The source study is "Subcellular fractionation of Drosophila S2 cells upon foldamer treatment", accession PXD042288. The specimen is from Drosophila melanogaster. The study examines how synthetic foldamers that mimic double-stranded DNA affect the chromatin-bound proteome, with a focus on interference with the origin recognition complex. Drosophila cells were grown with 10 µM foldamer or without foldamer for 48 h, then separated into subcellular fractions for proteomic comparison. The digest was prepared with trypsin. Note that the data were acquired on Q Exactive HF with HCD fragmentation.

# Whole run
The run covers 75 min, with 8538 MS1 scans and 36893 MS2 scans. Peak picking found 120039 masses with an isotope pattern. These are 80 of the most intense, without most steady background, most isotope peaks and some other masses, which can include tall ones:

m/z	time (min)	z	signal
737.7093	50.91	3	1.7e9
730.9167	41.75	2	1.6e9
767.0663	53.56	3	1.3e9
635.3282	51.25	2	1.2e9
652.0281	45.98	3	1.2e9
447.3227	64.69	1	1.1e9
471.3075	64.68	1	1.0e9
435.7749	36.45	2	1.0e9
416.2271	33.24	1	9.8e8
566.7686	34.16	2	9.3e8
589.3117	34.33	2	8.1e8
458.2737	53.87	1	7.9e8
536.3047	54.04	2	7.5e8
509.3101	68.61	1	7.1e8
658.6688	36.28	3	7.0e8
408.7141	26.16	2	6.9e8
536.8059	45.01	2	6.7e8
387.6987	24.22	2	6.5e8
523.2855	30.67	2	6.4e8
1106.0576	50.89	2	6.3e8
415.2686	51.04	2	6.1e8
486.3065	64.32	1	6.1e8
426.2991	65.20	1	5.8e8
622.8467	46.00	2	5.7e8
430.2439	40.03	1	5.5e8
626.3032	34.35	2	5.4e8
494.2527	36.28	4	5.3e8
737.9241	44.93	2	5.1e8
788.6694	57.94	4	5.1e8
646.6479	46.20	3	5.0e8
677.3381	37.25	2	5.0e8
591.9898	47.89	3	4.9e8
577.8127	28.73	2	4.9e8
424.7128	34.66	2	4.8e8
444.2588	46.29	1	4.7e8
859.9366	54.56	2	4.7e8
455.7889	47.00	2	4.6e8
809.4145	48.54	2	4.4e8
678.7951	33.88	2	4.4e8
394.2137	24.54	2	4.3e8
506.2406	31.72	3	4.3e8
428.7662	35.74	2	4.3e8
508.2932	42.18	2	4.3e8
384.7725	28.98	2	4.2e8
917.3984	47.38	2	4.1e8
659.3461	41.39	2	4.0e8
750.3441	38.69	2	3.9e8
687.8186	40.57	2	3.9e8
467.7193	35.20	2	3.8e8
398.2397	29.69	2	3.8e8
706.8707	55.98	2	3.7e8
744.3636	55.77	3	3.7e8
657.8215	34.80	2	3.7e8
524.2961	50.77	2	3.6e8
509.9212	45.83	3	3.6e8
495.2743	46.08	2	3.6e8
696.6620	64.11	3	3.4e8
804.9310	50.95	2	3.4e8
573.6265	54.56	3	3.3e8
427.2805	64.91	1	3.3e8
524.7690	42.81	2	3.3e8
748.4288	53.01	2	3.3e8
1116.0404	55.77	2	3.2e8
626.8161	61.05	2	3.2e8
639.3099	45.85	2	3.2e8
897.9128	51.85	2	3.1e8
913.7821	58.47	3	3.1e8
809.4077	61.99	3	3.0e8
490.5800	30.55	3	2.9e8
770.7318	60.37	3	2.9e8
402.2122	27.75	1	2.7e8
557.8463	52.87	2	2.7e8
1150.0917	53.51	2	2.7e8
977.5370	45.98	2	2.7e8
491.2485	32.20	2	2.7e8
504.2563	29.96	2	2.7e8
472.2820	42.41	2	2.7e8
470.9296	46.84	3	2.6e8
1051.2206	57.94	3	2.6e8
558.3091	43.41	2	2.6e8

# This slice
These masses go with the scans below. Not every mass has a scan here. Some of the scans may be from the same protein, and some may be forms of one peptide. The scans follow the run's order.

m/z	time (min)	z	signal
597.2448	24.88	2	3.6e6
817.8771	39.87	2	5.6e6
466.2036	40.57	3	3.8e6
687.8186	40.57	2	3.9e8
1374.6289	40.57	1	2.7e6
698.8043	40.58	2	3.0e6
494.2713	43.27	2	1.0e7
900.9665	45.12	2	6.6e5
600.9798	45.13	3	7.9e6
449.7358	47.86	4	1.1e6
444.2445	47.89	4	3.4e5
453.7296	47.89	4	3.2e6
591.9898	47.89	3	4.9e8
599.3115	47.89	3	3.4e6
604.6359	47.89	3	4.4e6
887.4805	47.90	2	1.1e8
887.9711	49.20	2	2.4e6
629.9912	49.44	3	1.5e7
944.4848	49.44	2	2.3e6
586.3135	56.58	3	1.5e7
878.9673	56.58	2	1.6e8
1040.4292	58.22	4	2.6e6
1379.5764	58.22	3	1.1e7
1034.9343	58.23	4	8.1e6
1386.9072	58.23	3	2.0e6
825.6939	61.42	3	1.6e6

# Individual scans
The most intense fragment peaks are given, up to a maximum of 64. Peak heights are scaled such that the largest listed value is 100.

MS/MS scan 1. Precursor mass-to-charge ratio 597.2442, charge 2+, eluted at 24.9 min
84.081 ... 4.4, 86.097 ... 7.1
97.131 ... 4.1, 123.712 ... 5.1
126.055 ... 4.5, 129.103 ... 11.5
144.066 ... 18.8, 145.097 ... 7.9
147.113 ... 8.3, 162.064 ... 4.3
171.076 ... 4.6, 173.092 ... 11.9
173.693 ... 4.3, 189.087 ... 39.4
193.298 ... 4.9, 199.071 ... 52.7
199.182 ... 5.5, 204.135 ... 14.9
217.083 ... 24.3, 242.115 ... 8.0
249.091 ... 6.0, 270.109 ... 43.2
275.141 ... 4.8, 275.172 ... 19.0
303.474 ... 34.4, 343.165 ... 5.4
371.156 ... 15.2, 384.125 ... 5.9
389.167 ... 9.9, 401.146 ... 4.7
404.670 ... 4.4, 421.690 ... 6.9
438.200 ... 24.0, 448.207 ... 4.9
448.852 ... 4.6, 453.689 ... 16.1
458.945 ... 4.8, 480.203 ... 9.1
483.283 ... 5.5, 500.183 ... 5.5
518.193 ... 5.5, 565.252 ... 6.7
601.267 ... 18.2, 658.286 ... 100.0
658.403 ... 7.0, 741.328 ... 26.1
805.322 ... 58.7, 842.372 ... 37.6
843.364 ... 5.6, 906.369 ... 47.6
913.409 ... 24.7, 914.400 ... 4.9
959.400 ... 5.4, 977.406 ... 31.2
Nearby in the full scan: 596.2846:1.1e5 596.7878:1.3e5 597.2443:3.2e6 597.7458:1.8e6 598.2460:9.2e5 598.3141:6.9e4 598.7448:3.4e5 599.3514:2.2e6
Peptide: DTATM[+15.9949]GYM[+31.9898]AGK, 90%
Explained peaks: 147.11 y1 | 204.14 y2 | 275.17 y3 | 438.20 y4 | 601.27 y5 | 658.29 y6 | 805.32 y7 | 906.37 y8 | 453.69 y8^2 | 977.41 y9 | 217.08 b2 | 389.17 b4 | 129.10 y1-18 | 741.33 y7-64 | 842.37 y8-64 | 421.69 y8-64^2 | 913.41 y9-64 | 959.40 y9-18 | 480.20 y9-18^2 | 199.07 b2-18 | 270.11 b3-18 | 371.16 b4-18 | 518.19 b5-18 | 189.09 a2 | 145.10 int(TA-28) | 173.09 int(TA) | 249.09 int(TM[+15.9949]) | 384.13 int(GYM[+31.9898]) | 84.08 K-17 immonium

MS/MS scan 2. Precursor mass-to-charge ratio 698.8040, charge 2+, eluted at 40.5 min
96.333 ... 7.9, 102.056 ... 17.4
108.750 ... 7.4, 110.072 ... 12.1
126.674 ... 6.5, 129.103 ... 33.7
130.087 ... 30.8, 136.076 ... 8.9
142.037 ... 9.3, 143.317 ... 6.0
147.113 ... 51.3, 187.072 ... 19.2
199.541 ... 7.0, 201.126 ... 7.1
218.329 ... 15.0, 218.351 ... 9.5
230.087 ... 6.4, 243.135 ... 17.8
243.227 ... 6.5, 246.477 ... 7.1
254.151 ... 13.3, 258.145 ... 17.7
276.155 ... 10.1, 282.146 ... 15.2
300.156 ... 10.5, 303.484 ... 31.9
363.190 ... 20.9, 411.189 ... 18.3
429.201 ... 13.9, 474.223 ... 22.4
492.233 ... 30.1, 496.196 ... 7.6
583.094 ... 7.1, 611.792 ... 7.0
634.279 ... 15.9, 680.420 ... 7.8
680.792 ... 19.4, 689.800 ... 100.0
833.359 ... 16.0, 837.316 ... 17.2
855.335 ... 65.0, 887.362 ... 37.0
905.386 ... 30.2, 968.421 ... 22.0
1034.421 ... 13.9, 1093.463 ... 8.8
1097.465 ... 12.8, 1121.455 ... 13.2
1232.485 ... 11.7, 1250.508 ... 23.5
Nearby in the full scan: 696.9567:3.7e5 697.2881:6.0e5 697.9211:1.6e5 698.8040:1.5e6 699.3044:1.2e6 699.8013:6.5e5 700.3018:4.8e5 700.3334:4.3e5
Peptide: EGLELPEDESEK with a sodium ion in place of a proton (+21.982 Da) (unlocalised), 90%
Explained peaks: 147.11 y1 | 276.16 y2 | 363.19 y3 | 492.23 y4 | 855.34 y7 | 968.42 y8 | 1097.47 y9 | 634.28 y11^2 | 187.07 b2 | 300.16 b3 | 429.20 b4 | 905.39 b8 | 1034.42 b9 | 1121.46 b10 | 1250.51 b11 | 129.10 y1-18 | 130.09 y1-17 | 258.15 y2-18 | 474.22 y4-18 | 837.32 y7-18 | 282.15 b3-18 | 411.19 b4-18 | 1232.49 b11-18 | 102.06 a1 | 1093.46 a10 | 689.80 p-18^2 | 243.14 int(LE)

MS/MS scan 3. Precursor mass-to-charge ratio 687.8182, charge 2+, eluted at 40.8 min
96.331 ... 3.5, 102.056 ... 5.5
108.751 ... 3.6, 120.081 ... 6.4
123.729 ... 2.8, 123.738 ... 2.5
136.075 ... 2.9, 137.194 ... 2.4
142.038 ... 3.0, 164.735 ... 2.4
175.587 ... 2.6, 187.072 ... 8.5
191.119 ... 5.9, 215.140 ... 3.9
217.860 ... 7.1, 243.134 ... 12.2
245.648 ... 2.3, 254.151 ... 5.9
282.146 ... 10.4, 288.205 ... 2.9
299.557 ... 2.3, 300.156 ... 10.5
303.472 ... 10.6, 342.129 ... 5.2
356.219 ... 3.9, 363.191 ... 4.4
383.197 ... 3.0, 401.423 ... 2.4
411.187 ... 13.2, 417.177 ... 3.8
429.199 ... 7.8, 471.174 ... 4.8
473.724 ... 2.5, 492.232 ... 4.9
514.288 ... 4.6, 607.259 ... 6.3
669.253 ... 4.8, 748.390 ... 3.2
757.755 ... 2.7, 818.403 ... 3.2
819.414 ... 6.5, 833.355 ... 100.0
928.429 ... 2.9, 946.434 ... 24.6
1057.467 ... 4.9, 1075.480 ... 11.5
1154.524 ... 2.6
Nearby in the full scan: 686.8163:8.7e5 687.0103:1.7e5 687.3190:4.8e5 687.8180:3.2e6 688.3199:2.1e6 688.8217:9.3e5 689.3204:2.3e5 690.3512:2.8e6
Compared with scan 2, the neutral mass is about 21.97 Da lighter. The peaks in common include scan 2's b2, b3, b4, y3 and y4. Moved by the same mass: scan 2's y7 to 833.36, y8 to 946.43, y9 to 1075.48.
Peptide: EGLELPEDESEK, 99%
Explained peaks: 363.19 y3 | 492.23 y4 | 607.26 y5 | 833.36 y7 | 417.18 y7^2 | 946.43 y8 | 473.72 y8^2 | 1075.48 y9 | 187.07 b2 | 300.16 b3 | 429.20 b4 | 928.43 y8-18 | 1057.47 y9-18 | 282.15 b3-18 | 411.19 b4-18 | 102.06 a1 | 215.14 int(LE-28) | 243.13 int(LE) | 342.13 int(PED) | 356.22 int(LEL) | 471.17 int(PEDE)

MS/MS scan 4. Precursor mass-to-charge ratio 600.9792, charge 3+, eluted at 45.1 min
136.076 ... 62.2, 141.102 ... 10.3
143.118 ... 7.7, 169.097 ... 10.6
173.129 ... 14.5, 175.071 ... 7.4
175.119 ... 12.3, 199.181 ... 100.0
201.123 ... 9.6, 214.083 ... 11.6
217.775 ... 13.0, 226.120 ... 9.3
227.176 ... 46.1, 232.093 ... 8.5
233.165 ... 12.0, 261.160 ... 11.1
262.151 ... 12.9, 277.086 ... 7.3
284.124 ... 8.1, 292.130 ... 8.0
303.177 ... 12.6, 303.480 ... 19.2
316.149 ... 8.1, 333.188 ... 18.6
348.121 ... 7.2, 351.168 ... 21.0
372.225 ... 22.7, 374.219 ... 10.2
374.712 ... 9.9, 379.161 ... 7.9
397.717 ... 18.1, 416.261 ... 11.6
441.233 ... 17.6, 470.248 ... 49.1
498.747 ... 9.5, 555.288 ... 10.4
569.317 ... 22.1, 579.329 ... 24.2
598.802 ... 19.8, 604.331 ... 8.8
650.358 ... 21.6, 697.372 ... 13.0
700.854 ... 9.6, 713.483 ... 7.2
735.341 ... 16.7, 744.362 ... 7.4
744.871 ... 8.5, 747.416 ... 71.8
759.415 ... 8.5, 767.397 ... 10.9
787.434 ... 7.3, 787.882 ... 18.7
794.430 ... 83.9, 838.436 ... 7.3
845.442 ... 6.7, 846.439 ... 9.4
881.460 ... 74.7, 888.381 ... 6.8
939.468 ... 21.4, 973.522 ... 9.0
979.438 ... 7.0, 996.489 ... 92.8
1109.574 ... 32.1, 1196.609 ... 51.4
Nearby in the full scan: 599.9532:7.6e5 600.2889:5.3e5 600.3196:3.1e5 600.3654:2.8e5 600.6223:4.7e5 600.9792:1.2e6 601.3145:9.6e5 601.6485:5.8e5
Peptide: LLSSGFSLDSPQVHASR, 99%
Explained peaks: 175.12 y1 | 262.15 y2 | 333.19 y3 | 470.25 y4 | 569.32 y5 | 697.37 y6 | 794.43 y7 | 397.72 y7^2 | 881.46 y8 | 441.23 y8^2 | 996.49 y9 | 498.75 y9^2 | 1109.57 y10 | 555.29 y10^2 | 1196.61 y11 | 598.80 y11^2 | 700.85 y13^2 | 744.36 y14^2 | 787.88 y15^2 | 227.18 b2 | 787.43 b8-18 | 199.18 a2 | 173.13 int(LS-28) | 175.07 int(SS) | 201.12 int(LS) | 214.08 int(SSG-18) | 226.12 int(PQ) | 232.09 int(SSG) | 292.13 int(SGF) | 316.15 int(SLD) | 379.16 int(SSGF) | 744.87 y14^2+i

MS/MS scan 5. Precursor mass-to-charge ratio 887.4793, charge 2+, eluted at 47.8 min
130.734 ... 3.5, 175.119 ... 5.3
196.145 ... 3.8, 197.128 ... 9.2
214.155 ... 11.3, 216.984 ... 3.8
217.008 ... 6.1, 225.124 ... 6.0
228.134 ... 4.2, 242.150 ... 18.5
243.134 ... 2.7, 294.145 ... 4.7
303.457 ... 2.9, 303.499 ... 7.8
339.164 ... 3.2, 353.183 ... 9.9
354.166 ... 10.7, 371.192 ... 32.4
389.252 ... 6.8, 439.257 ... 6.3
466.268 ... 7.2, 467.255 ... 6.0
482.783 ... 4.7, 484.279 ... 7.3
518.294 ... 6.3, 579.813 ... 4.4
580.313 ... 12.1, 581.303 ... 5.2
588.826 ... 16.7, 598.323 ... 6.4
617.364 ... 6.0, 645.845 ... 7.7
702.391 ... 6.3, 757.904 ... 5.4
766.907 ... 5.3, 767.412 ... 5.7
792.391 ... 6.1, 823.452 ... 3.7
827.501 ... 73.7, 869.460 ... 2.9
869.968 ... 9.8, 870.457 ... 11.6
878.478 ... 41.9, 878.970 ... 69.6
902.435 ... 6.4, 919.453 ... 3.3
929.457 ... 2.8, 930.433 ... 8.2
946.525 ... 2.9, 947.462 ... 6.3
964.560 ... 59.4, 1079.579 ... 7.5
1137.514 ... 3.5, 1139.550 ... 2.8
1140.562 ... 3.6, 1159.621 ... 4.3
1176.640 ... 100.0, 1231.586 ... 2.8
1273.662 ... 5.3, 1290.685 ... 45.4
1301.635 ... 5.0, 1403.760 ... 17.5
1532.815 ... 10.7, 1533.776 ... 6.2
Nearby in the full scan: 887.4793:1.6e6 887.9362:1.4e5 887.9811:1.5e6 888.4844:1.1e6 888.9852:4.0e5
Peptide: QLEINPDHPIVETLR, 99%
Explained peaks: 175.12 y1 | 389.25 y3 | 518.29 y4 | 617.36 y5 | 827.50 y7 | 964.56 y8 | 482.78 y8^2 | 1079.58 y9 | 1176.64 y10 | 588.83 y10^2 | 1290.69 y11 | 645.85 y11^2 | 1403.76 y12 | 702.39 y12^2 | 1532.82 y13 | 766.91 y13^2 | 823.45 y14^2 | 242.15 b2 | 371.19 b3 | 484.28 b4 | 598.32 b5 | 947.46 b8 | 1159.62 y10-17 | 579.81 y10-18^2 | 1273.66 y11-17 | 757.90 y13-18^2 | 225.12 b2-17 | 353.18 b3-18 | 354.17 b3-17 | 466.27 b4-18 | 467.26 b4-17 | 580.31 b5-18 | 792.39 b7-18 | 929.46 b8-18 | 930.43 b8-17 | 1140.56 b10-17 | 214.16 a2 | 878.48 p-18^2 | 878.97 p-17^2 | 228.13 int(IN) | 243.13 int(LE) | 439.26 int(PIVE) | 767.41 y13^2+i

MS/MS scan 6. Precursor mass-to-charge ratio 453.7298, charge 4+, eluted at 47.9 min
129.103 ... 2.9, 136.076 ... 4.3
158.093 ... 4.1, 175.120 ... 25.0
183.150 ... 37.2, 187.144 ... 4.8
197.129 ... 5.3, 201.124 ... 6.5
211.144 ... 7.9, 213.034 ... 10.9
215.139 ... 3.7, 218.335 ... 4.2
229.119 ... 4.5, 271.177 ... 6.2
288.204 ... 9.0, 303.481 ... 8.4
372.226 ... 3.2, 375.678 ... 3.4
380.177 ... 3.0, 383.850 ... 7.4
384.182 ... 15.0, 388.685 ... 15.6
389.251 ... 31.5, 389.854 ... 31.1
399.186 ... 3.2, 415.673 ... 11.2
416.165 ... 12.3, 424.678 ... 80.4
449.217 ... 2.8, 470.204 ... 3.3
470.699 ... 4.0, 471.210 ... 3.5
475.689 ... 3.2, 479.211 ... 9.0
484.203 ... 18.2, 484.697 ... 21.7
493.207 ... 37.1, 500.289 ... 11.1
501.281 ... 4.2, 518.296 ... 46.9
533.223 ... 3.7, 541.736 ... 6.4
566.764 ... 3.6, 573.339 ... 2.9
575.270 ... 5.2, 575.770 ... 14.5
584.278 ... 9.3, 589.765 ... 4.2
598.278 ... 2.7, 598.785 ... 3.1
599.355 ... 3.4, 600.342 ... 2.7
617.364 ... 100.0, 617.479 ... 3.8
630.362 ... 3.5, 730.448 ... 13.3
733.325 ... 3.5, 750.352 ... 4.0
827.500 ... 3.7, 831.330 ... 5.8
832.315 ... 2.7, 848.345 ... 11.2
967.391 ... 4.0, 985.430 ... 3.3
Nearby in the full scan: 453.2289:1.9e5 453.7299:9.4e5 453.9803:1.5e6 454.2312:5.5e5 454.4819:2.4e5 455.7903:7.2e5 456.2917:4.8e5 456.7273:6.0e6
Relative to scan 5, the neutral mass is about 37.95 Da heavier. Recurring here: that scan's y1, y3, y4, y5 and y7.
Peptide: QLEINPDHPIVETLR with a calcium ion in place of two protons (+37.947 Da); the site is not settled, 90%
Explained peaks: 175.12 y1 | 288.20 y2 | 389.25 y3 | 518.30 y4 | 617.36 y5 | 730.45 y6 | 827.50 y7 | 848.35 b7 | 493.21 b8^2 | 541.74 b9^2 | 598.28 b10^2 | 158.09 y1-17 | 271.18 y2-17 | 372.23 y3-17 | 500.29 y4-18 | 599.36 y5-18 | 600.34 y5-17 | 598.79 y10-18^2 | 831.33 b7-17 | 967.39 b8-18 | 484.20 b8-18^2 | 484.70 b8-17^2 | 533.22 b9-17^2 | 589.77 b10-17^2 | 183.15 int(PI-28) | 187.14 int(TL-28) | 197.13 int(TL-18) | 201.12 int(VE-28) | 211.14 int(PI) | 215.14 int(TL) | 229.12 int(VE)

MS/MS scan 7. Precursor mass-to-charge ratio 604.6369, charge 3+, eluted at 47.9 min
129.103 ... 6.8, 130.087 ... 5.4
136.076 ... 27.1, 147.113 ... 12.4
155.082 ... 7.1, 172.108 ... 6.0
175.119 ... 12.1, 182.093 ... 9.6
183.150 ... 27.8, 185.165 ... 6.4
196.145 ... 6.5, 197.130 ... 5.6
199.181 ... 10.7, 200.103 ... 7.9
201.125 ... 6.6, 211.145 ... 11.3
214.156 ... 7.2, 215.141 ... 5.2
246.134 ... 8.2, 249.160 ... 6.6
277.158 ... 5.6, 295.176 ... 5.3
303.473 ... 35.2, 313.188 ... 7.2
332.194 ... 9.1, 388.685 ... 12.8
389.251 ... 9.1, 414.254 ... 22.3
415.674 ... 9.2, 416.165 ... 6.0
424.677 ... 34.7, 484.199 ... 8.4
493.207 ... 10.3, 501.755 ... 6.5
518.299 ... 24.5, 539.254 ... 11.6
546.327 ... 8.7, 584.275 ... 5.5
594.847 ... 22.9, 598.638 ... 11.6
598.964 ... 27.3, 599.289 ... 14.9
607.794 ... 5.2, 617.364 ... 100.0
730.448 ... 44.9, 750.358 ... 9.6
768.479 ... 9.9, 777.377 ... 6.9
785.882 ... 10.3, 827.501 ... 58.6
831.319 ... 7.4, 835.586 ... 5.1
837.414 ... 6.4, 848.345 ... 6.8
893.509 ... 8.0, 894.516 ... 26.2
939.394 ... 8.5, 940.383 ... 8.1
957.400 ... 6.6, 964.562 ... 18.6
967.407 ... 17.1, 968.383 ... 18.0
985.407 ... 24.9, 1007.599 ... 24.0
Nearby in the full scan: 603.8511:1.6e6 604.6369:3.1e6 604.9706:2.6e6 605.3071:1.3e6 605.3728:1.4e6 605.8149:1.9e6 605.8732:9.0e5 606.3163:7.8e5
Same neutral mass as scan 6, at another charge and at about the same time. The peaks in common include that scan's b7, b8^2, y1, y3, y4, y5, y6 and y7.
Peptide: QLEINPDHPIVETLR plus a calcium ion in place of two protons (+37.947 Da), site not determined, 90%
Explained peaks: 175.12 y1 | 389.25 y3 | 518.30 y4 | 617.36 y5 | 730.45 y6 | 827.50 y7 | 414.25 y7^2 | 964.56 y8 | 607.79 y10^2 | 785.88 y13^2 | 848.35 b7 | 985.41 b8 | 493.21 b8^2 | 599.29 y10-17^2 | 777.38 y13-17^2 | 831.32 b7-17 | 968.38 b8-17 | 484.20 b8-18^2 | 214.16 a2 | 598.64 p-18^3 | 598.96 p-17^3 | 183.15 int(PI-28) | 197.13 int(TL-18) | 211.15 int(PI) | 215.14 int(TL)

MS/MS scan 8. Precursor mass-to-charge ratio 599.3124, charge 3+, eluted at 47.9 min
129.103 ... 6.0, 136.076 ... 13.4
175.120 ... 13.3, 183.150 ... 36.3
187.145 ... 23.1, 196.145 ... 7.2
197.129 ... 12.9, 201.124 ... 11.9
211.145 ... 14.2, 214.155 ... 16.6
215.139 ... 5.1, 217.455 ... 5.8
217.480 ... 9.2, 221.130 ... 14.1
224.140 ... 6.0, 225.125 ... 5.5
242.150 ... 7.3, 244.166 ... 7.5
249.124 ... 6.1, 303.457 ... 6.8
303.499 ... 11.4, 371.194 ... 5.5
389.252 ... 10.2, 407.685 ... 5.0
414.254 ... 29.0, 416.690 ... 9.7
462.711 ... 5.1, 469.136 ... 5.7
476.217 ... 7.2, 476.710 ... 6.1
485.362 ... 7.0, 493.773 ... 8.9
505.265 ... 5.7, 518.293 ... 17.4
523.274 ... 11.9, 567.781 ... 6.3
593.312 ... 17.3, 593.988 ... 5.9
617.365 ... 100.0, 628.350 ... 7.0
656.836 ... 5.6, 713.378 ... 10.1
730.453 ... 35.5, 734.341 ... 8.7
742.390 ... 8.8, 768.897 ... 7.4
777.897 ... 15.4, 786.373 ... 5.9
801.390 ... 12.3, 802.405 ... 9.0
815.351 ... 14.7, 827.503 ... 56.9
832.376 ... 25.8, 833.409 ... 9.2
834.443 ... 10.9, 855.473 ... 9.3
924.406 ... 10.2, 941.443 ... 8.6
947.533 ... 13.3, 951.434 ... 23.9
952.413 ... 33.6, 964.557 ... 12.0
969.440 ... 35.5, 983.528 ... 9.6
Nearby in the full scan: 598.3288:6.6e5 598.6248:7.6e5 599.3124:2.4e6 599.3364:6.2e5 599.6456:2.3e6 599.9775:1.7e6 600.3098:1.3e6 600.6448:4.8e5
Relative to scan 5, this peptide measures about 21.97 Da heavier. Shared peaks include that scan's b2, b3, y1, y3, y4, y5, y7 and y8. Shifted by that mass, divided by the ion's charge: scan 5's b8 to 969.44, y11^2 to 656.84, y12^2 to 713.38, y13^2 to 777.90, y14^2 to 834.44.
Peptide: QLEINPDHPIVETLR with a sodium ion in place of a proton (+21.982 Da) (unlocalised), 90%
Explained peaks: 175.12 y1 | 389.25 y3 | 518.29 y4 | 617.37 y5 | 730.45 y6 | 827.50 y7 | 414.25 y7^2 | 964.56 y8 | 656.84 y11^2 | 713.38 y12^2 | 777.90 y13^2 | 834.44 y14^2 | 242.15 b2 | 371.19 b3 | 832.38 b7 | 969.44 b8 | 947.53 y8-17 | 768.90 y13-18^2 | 224.14 b2-18 | 225.13 b2-17 | 815.35 b7-17 | 951.43 b8-18 | 952.41 b8-17 | 476.22 b8-18^2 | 476.71 b8-17^2 | 802.41 b14-18^2 | 214.16 a2 | 941.44 a8 | 593.31 p-18^3 | 183.15 int(PI-28) | 187.15 int(TL-28) | 197.13 int(TL-18) | 211.15 int(PI) | 215.14 int(TL)

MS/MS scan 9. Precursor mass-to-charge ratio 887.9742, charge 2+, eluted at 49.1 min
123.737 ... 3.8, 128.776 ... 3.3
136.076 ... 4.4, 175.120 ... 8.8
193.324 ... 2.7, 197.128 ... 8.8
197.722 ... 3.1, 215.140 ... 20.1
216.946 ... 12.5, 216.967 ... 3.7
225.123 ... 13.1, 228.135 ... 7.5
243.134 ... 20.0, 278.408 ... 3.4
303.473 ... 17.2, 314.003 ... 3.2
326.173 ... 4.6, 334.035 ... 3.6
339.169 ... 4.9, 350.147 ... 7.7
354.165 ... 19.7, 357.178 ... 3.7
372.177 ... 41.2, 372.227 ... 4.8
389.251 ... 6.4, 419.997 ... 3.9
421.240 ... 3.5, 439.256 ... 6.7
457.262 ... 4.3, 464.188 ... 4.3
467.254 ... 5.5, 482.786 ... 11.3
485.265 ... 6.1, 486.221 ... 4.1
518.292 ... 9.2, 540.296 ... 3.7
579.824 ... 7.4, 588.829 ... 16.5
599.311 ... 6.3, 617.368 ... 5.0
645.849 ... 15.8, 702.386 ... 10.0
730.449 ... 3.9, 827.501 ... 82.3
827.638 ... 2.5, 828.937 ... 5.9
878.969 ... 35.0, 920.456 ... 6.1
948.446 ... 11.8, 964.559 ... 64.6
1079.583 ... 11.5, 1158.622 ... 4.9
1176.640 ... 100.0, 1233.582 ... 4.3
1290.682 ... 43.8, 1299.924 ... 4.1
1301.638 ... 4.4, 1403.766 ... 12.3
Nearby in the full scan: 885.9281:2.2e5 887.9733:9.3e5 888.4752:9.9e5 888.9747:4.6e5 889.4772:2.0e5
Relative to scan 5, the neutral mass is about 0.99 Da heavier. Shared peaks include that scan's y8^2, y9, y10, y10^2, y11, y11^2, y12 and y12^2. Shifted by that mass: that scan's b2 to 243.13, b3 to 372.18, b4 to 485.27, b5 to 599.31, b8 to 948.45.
Peptide: Q[+0.9840]LEINPDHPIVETLR, 99%
Explained peaks: 175.12 y1 | 389.25 y3 | 518.29 y4 | 617.37 y5 | 730.45 y6 | 827.50 y7 | 964.56 y8 | 482.79 y8^2 | 1079.58 y9 | 540.30 y9^2 | 1176.64 y10 | 588.83 y10^2 | 1290.68 y11 | 645.85 y11^2 | 1403.77 y12 | 702.39 y12^2 | 243.13 b2 | 372.18 b3 | 485.27 b4 | 599.31 b5 | 948.45 b8 | 372.23 y3-17 | 1158.62 y10-18 | 579.82 y10-18^2 | 225.12 b2-18 | 354.17 b3-18 | 467.25 b4-18 | 215.14 a2 | 920.46 a8 | 878.97 p-18^2 | 228.14 int(IN) | 339.17 int(EIN-18) | 350.15 int(PDH) | 357.18 int(EIN) | 439.26 int(PIVE) | 464.19 int(NPDH)

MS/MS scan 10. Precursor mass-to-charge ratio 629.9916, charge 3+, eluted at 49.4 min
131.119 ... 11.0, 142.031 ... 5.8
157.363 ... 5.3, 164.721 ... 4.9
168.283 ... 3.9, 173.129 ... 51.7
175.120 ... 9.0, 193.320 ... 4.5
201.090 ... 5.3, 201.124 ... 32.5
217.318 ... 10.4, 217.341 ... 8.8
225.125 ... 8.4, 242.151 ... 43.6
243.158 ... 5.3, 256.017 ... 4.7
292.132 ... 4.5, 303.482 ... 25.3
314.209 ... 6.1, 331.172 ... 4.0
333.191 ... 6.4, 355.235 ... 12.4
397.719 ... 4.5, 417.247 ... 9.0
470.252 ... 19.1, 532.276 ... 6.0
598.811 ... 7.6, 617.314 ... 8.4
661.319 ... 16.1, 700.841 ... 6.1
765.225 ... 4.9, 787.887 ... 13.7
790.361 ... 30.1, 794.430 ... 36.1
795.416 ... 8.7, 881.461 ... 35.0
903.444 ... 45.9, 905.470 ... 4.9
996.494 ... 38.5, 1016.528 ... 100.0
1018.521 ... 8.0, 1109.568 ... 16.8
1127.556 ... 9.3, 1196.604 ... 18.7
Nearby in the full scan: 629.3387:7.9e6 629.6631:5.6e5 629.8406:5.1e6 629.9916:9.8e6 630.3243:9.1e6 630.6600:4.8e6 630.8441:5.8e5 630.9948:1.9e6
Compared with scan 4, this peptide measures about 87.04 Da heavier. The peaks in common include scan 4's y7^2, y8, y9, y10, y11, y11^2, y13^2 and y15^2. Shifted by that mass: scan 4's b2 to 314.21 (b3 here).
Peptide: SLLSSGFSLDSPQVHASR, 99%
Explained peaks: 175.12 y1 | 333.19 y3 | 470.25 y4 | 794.43 y7 | 397.72 y7^2 | 881.46 y8 | 996.49 y9 | 1109.57 y10 | 1196.60 y11 | 598.81 y11^2 | 700.84 y13^2 | 787.89 y15^2 | 201.12 b2 | 314.21 b3 | 173.13 a2 | 292.13 int(SGF)

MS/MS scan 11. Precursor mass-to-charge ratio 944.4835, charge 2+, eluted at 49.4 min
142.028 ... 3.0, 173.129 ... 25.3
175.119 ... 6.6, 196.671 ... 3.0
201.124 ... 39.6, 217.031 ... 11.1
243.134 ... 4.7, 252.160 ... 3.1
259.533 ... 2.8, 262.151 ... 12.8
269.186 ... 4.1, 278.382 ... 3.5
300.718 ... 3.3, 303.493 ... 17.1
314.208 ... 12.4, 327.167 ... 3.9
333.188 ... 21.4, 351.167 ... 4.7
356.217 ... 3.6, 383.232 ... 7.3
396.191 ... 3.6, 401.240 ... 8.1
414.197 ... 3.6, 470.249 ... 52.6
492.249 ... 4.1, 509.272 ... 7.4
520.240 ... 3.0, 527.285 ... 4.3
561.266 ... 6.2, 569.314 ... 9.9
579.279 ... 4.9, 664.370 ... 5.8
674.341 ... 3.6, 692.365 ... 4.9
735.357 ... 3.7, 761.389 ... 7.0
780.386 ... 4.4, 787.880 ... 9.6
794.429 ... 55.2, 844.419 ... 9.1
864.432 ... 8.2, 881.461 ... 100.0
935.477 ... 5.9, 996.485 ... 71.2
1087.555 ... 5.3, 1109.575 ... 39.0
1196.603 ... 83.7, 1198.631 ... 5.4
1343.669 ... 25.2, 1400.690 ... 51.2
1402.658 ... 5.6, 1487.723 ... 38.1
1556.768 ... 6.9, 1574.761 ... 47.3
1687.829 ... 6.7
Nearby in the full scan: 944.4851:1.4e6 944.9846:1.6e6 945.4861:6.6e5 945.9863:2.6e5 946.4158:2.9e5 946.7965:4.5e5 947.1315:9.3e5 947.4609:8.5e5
Same neutral mass as scan 10, in a different charge state and at about the same time. Shared peaks include scan 10's y3, y4, y7, y8, y9, y10, y11 and y15^2.
Peptide: SLLSSGFSLDSPQVHASR, 99%
Explained peaks: 175.12 y1 | 262.15 y2 | 333.19 y3 | 470.25 y4 | 569.31 y5 | 794.43 y7 | 881.46 y8 | 996.49 y9 | 1109.58 y10 | 1196.60 y11 | 1343.67 y12 | 1400.69 y13 | 1487.72 y14 | 1574.76 y15 | 787.88 y15^2 | 1687.83 y16 | 844.42 y16^2 | 201.12 b2 | 314.21 b3 | 401.24 b4 | 692.37 b7 | 864.43 y8-17 | 735.36 y14-18^2 | 1556.77 y15-18 | 383.23 b4-18 | 527.29 b6-18 | 761.39 b8-18 | 173.13 a2 | 664.37 a7 | 935.48 p-18^2

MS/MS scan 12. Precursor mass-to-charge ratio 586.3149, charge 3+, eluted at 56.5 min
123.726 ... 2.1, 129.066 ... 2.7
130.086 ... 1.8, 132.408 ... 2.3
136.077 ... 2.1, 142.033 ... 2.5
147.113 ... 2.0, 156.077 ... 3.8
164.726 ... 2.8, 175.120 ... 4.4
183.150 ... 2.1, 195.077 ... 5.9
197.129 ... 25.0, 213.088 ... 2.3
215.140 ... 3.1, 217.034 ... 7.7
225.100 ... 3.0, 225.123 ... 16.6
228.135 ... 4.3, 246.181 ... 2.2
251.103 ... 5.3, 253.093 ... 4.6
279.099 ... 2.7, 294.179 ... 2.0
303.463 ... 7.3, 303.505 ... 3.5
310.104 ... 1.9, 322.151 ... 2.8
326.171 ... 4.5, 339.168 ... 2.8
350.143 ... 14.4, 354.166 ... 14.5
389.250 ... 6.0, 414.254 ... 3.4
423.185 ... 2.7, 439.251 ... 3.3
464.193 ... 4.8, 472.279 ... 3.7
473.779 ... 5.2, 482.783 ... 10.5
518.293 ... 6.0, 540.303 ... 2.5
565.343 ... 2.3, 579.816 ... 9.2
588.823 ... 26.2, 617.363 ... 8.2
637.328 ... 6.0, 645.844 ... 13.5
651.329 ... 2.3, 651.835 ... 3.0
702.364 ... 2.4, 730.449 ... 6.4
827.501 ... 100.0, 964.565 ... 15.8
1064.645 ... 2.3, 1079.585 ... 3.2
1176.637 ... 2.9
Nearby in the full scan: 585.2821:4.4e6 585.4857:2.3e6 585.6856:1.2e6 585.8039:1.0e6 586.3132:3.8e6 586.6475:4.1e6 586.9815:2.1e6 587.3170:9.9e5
Compared with scan 5, this peptide measures about 17.02 Da lighter. The peaks in common include scan 5's y5, y7, y8, y8^2, y9, y10, y10^2 and y11^2. Moved by the same mass: that scan's b2 to 225.12, b3 to 354.17.
Peptide: [-17.0265]-QLEINPDHPIVETLR, 99%
Explained peaks: 175.12 y1 | 389.25 y3 | 518.29 y4 | 617.36 y5 | 730.45 y6 | 827.50 y7 | 414.25 y7^2 | 964.57 y8 | 482.78 y8^2 | 1079.59 y9 | 540.30 y9^2 | 1176.64 y10 | 588.82 y10^2 | 645.84 y11^2 | 225.12 b2 | 354.17 b3 | 473.78 y8-18^2 | 579.82 y10-18^2 | 637.33 y11-17^2 | 197.13 a2 | 326.17 a3 | 213.09 int(PD) | 215.14 int(TL) | 225.10 int(DH-28) | 228.14 int(IN) | 253.09 int(DH) | 350.14 int(PDH) | 464.19 int(NPDH)

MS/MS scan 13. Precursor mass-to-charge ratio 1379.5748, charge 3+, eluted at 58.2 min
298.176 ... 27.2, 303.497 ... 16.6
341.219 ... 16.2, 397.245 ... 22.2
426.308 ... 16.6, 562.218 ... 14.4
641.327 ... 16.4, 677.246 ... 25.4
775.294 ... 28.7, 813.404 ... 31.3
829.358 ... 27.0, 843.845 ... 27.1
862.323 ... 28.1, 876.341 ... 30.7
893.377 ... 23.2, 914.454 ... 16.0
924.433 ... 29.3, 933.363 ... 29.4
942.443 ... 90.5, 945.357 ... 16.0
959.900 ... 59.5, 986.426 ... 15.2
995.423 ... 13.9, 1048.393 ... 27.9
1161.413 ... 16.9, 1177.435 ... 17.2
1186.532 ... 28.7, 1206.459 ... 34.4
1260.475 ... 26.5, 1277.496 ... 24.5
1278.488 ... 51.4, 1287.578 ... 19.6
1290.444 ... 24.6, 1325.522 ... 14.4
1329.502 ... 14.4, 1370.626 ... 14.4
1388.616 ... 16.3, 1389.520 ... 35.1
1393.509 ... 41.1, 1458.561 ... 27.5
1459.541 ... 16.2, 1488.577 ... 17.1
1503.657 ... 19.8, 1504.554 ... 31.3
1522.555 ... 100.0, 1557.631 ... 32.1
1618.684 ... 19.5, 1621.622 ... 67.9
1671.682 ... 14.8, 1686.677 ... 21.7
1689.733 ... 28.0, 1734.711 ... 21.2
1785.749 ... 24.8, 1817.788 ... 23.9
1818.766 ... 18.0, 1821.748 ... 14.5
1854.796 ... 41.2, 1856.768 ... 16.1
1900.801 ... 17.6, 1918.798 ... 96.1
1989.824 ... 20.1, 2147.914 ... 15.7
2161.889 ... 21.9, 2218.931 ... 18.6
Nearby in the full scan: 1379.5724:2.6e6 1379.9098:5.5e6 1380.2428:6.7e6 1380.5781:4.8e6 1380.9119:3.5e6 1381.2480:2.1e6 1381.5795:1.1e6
Peptide: LGLGIDEDEPM[+15.9949]TTDDAQSAGDAPSLVEDTEDASHM[+15.9949]EEVD, 99%
Explained peaks: 775.29 y6 | 862.32 y7 | 933.36 y8 | 1048.39 y9 | 1177.44 y10 | 1278.49 y11 | 1393.51 y12 | 1522.56 y13 | 1621.62 y14 | 1734.71 y15 | 1821.75 y16 | 1918.80 y17 | 959.90 y17^2 | 1989.82 y18 | 995.42 y18^2 | 2161.89 y20 | 341.22 b4 | 813.40 b8 | 942.44 b9 | 1186.53 b11 | 1287.58 b12 | 1388.62 b13 | 1503.66 b14 | 1618.68 b15 | 1689.73 b16 | 1817.79 b17 | 2147.91 b21 | 2218.93 b22 | 1260.48 y11-18 | 1458.56 y13-64 | 1504.55 y13-18 | 1557.63 y14-64 | 1854.80 y17-64 | 1900.80 y17-18 | 986.43 y18-18^2 | 924.43 b9-18 | 1370.63 b13-18 | 914.45 a9 | 298.18 int(PSL) | 397.25 int(PSLV) | 562.22 int(PM[+15.9949]TTD) | 677.25 int(PM[+15.9949]TTDD)

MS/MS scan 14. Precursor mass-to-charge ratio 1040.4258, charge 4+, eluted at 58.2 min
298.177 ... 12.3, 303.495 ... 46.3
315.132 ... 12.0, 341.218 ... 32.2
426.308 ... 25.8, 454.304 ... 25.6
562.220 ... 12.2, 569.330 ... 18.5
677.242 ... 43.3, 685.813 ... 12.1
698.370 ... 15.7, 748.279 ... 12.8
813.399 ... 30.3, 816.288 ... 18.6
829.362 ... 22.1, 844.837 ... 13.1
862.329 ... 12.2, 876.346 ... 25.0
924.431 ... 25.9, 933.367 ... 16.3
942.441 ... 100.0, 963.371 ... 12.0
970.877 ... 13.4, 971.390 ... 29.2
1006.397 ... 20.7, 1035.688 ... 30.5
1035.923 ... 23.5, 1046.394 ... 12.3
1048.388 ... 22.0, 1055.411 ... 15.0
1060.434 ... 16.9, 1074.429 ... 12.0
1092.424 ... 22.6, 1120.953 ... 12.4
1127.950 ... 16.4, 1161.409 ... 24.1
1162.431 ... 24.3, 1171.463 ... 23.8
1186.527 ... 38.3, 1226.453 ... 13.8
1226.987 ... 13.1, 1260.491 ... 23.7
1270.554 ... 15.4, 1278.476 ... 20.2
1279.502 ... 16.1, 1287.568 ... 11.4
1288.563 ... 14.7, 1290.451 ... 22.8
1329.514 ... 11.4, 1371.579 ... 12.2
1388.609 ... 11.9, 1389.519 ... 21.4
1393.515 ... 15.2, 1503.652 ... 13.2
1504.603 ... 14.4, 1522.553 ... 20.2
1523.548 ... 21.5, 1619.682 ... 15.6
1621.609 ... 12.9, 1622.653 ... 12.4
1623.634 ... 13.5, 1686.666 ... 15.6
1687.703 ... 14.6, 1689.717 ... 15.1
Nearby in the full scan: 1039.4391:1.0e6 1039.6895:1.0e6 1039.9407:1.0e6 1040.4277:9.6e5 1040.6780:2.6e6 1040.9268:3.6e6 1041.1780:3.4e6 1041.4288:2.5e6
Peptide: LGLGIDEDEPMTTDDAQSAGDAPSLVEDTEDASHM[+15.9949]EEVD plus a potassium ion in place of a proton (+37.956 Da), site not determined, 35%
Explained peaks: 862.33 y7 | 933.37 y8 | 1048.39 y9 | 1278.48 y11 | 1393.52 y12 | 341.22 b4 | 454.30 b5 | 569.33 b6 | 698.37 b7 | 813.40 b8 | 942.44 b9 | 1329.51 y12-64 | 924.43 b9-18 | 426.31 a5 | 1035.92 p-18^4 | 298.18 int(PSL) | 315.13 int(DAQ)

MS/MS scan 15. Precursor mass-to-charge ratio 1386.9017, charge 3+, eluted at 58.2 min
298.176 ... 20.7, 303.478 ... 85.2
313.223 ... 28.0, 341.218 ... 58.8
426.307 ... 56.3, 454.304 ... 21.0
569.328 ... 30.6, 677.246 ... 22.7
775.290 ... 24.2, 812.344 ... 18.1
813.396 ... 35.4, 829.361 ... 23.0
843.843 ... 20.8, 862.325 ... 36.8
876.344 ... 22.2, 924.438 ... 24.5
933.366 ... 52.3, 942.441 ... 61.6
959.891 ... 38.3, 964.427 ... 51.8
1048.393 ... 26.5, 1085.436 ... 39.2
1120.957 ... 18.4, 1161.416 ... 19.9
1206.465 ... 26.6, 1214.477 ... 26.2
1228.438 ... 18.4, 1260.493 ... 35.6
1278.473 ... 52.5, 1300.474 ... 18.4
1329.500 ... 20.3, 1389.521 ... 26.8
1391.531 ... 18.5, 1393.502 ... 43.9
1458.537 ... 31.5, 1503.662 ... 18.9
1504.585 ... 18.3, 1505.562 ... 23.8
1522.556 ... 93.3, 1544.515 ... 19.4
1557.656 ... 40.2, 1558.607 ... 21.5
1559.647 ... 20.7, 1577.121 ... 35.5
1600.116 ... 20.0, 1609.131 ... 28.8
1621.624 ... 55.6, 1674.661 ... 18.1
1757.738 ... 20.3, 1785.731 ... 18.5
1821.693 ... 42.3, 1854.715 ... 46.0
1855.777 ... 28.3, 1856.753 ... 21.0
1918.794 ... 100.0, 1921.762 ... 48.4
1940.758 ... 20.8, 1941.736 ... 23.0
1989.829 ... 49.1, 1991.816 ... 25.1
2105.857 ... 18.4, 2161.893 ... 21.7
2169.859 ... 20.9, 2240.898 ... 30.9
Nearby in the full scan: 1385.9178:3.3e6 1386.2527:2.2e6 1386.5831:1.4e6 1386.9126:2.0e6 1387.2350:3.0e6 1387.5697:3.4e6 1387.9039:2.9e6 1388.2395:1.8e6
Peptide: LGLGIDEDEPMTTDDAQSAGDAPSLVEDTEDASHM[+15.9949]EEVD and a potassium ion in place of a proton (+37.956 Da), position not fixed by the fragments, 40%
Explained peaks: 775.29 y6 | 862.33 y7 | 933.37 y8 | 1048.39 y9 | 1278.47 y11 | 1393.50 y12 | 1522.56 y13 | 1621.62 y14 | 1918.79 y17 | 959.89 y17^2 | 1989.83 y18 | 2161.89 y20 | 1609.13 y30^2 | 341.22 b4 | 454.30 b5 | 569.33 b6 | 813.40 b8 | 942.44 b9 | 2169.86 b21 | 2240.90 b22 | 1214.48 y11-64 | 1260.49 y11-18 | 1757.74 y16-64 | 1577.12 y30-64^2 | 1600.12 y30-18^2 | 924.44 b9-18 | 313.22 a4 | 426.31 a5 | 298.18 int(PSL)

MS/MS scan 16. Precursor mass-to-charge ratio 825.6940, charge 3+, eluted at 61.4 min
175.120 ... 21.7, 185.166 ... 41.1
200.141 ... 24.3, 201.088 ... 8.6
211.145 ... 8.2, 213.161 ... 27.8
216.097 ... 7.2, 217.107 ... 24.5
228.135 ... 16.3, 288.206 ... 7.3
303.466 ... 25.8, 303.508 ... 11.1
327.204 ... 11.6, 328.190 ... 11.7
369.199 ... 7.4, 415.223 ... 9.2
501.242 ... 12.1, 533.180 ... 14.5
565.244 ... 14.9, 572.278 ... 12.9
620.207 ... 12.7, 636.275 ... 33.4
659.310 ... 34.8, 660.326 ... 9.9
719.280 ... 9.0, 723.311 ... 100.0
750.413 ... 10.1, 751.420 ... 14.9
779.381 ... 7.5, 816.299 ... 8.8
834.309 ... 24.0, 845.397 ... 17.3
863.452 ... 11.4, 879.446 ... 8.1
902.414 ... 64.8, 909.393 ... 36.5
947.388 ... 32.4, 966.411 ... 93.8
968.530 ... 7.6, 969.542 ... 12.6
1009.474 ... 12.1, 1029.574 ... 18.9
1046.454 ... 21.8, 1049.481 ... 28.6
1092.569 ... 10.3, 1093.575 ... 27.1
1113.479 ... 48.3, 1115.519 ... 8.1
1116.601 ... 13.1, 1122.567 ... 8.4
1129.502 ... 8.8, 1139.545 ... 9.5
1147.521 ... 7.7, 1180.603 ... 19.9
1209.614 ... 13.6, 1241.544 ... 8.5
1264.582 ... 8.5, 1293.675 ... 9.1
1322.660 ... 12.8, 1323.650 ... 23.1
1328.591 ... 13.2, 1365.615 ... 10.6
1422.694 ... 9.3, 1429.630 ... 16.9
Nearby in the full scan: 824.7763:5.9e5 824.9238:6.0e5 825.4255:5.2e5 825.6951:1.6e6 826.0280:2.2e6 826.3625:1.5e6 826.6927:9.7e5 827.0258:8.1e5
Peptide: LVDSPC[+58.0055]C[+58.0055]IVTSQFGWSANM[+15.9949]ER, 90%
Explained peaks: 175.12 y1 | 565.24 y4 | 636.28 y5 | 723.31 y6 | 909.39 y7 | 966.41 y8 | 1113.48 y9 | 1241.54 y10 | 1328.59 y11 | 1429.63 y12 | 213.16 b2 | 328.19 b3 | 415.22 b4 | 834.31 b7 | 947.39 b8 | 1046.45 b9 | 1147.52 b10 | 501.24 y4-64 | 659.31 y6-64 | 845.40 y7-64 | 902.41 y8-64 | 1049.48 y9-64 | 1264.58 y11-64 | 816.30 b7-18 | 1129.50 b10-18 | 185.17 a2 | 216.10 int(SQ) | 533.18 int(PC[+58.0055]C[+58.0055]I)

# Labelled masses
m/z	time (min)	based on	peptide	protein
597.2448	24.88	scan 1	DTATM[+15.9949]GYM[+31.9898]AGK	Hsp83
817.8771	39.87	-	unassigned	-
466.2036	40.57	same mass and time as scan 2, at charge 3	EGLELPEDESEK with a sodium ion in place of a proton (+21.982 Da); the site is not settled	Hsp83
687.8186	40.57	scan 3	EGLELPEDESEK	Hsp83
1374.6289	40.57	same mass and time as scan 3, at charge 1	EGLELPEDESEK	Hsp83
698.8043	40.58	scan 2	EGLELPEDESEK with a sodium ion in place of a proton (+21.982 Da) (unlocalised)	Hsp83
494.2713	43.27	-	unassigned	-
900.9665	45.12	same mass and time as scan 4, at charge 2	LLSSGFSLDSPQVHASR	Hsp83
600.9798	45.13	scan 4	LLSSGFSLDSPQVHASR	Hsp83
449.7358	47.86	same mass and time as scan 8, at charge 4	QLEINPDHPIVETLR, carrying a sodium ion in place of a proton (+21.982 Da) at an undetermined site	Hsp83
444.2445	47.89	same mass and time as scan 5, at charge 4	QLEINPDHPIVETLR	Hsp83
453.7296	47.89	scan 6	QLEINPDHPIVETLR, carrying a calcium ion in place of two protons (+37.947 Da) at an undetermined site	Hsp83
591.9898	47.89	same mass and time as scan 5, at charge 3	QLEINPDHPIVETLR	Hsp83
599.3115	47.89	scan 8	QLEINPDHPIVETLR plus a sodium ion in place of a proton (+21.982 Da), site not determined	Hsp83
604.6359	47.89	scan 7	QLEINPDHPIVETLR with a calcium ion in place of two protons (+37.947 Da); the site is not settled	Hsp83
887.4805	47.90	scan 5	QLEINPDHPIVETLR	Hsp83
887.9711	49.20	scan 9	Q[+0.9840]LEINPDHPIVETLR	Hsp83
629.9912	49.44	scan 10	SLLSSGFSLDSPQVHASR	Hsp83
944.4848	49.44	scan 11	SLLSSGFSLDSPQVHASR	Hsp83
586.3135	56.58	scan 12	[-17.0265]-QLEINPDHPIVETLR	Hsp83
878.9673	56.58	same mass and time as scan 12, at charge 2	[-17.0265]-QLEINPDHPIVETLR	Hsp83
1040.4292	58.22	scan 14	LGLGIDEDEPMTTDDAQSAGDAPSLVEDTEDASHM[+15.9949]EEVD with a potassium ion in place of a proton (+37.956 Da); the site is not settled (only a guess)	Hsp83, if the peptide is right
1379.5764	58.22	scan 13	LGLGIDEDEPM[+15.9949]TTDDAQSAGDAPSLVEDTEDASHM[+15.9949]EEVD	Hsp83
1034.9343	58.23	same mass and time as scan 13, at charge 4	LGLGIDEDEPM[+15.9949]TTDDAQSAGDAPSLVEDTEDASHM[+15.9949]EEVD	Hsp83
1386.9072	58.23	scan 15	LGLGIDEDEPMTTDDAQSAGDAPSLVEDTEDASHM[+15.9949]EEVD and a potassium ion in place of a proton (+37.956 Da), position not fixed by the fragments (only a guess)	Hsp83, if the peptide is right
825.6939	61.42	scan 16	LVDSPC[+58.0055]C[+58.0055]IVTSQFGWSANM[+15.9949]ER	Hsp83

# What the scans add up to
- Scans 1, 2, 3, 4, 5, 6, 7, 8, 9, 10, 11, 12, 13 and 16: 7 peptides of Heat shock protein 83 (Hsp83, P02828). These scans cover residues 532-543, 577-597, 606-616, 618-632, 655-672 and 679-717 of its 717 residues. Scans 14 and 15 may belong here too.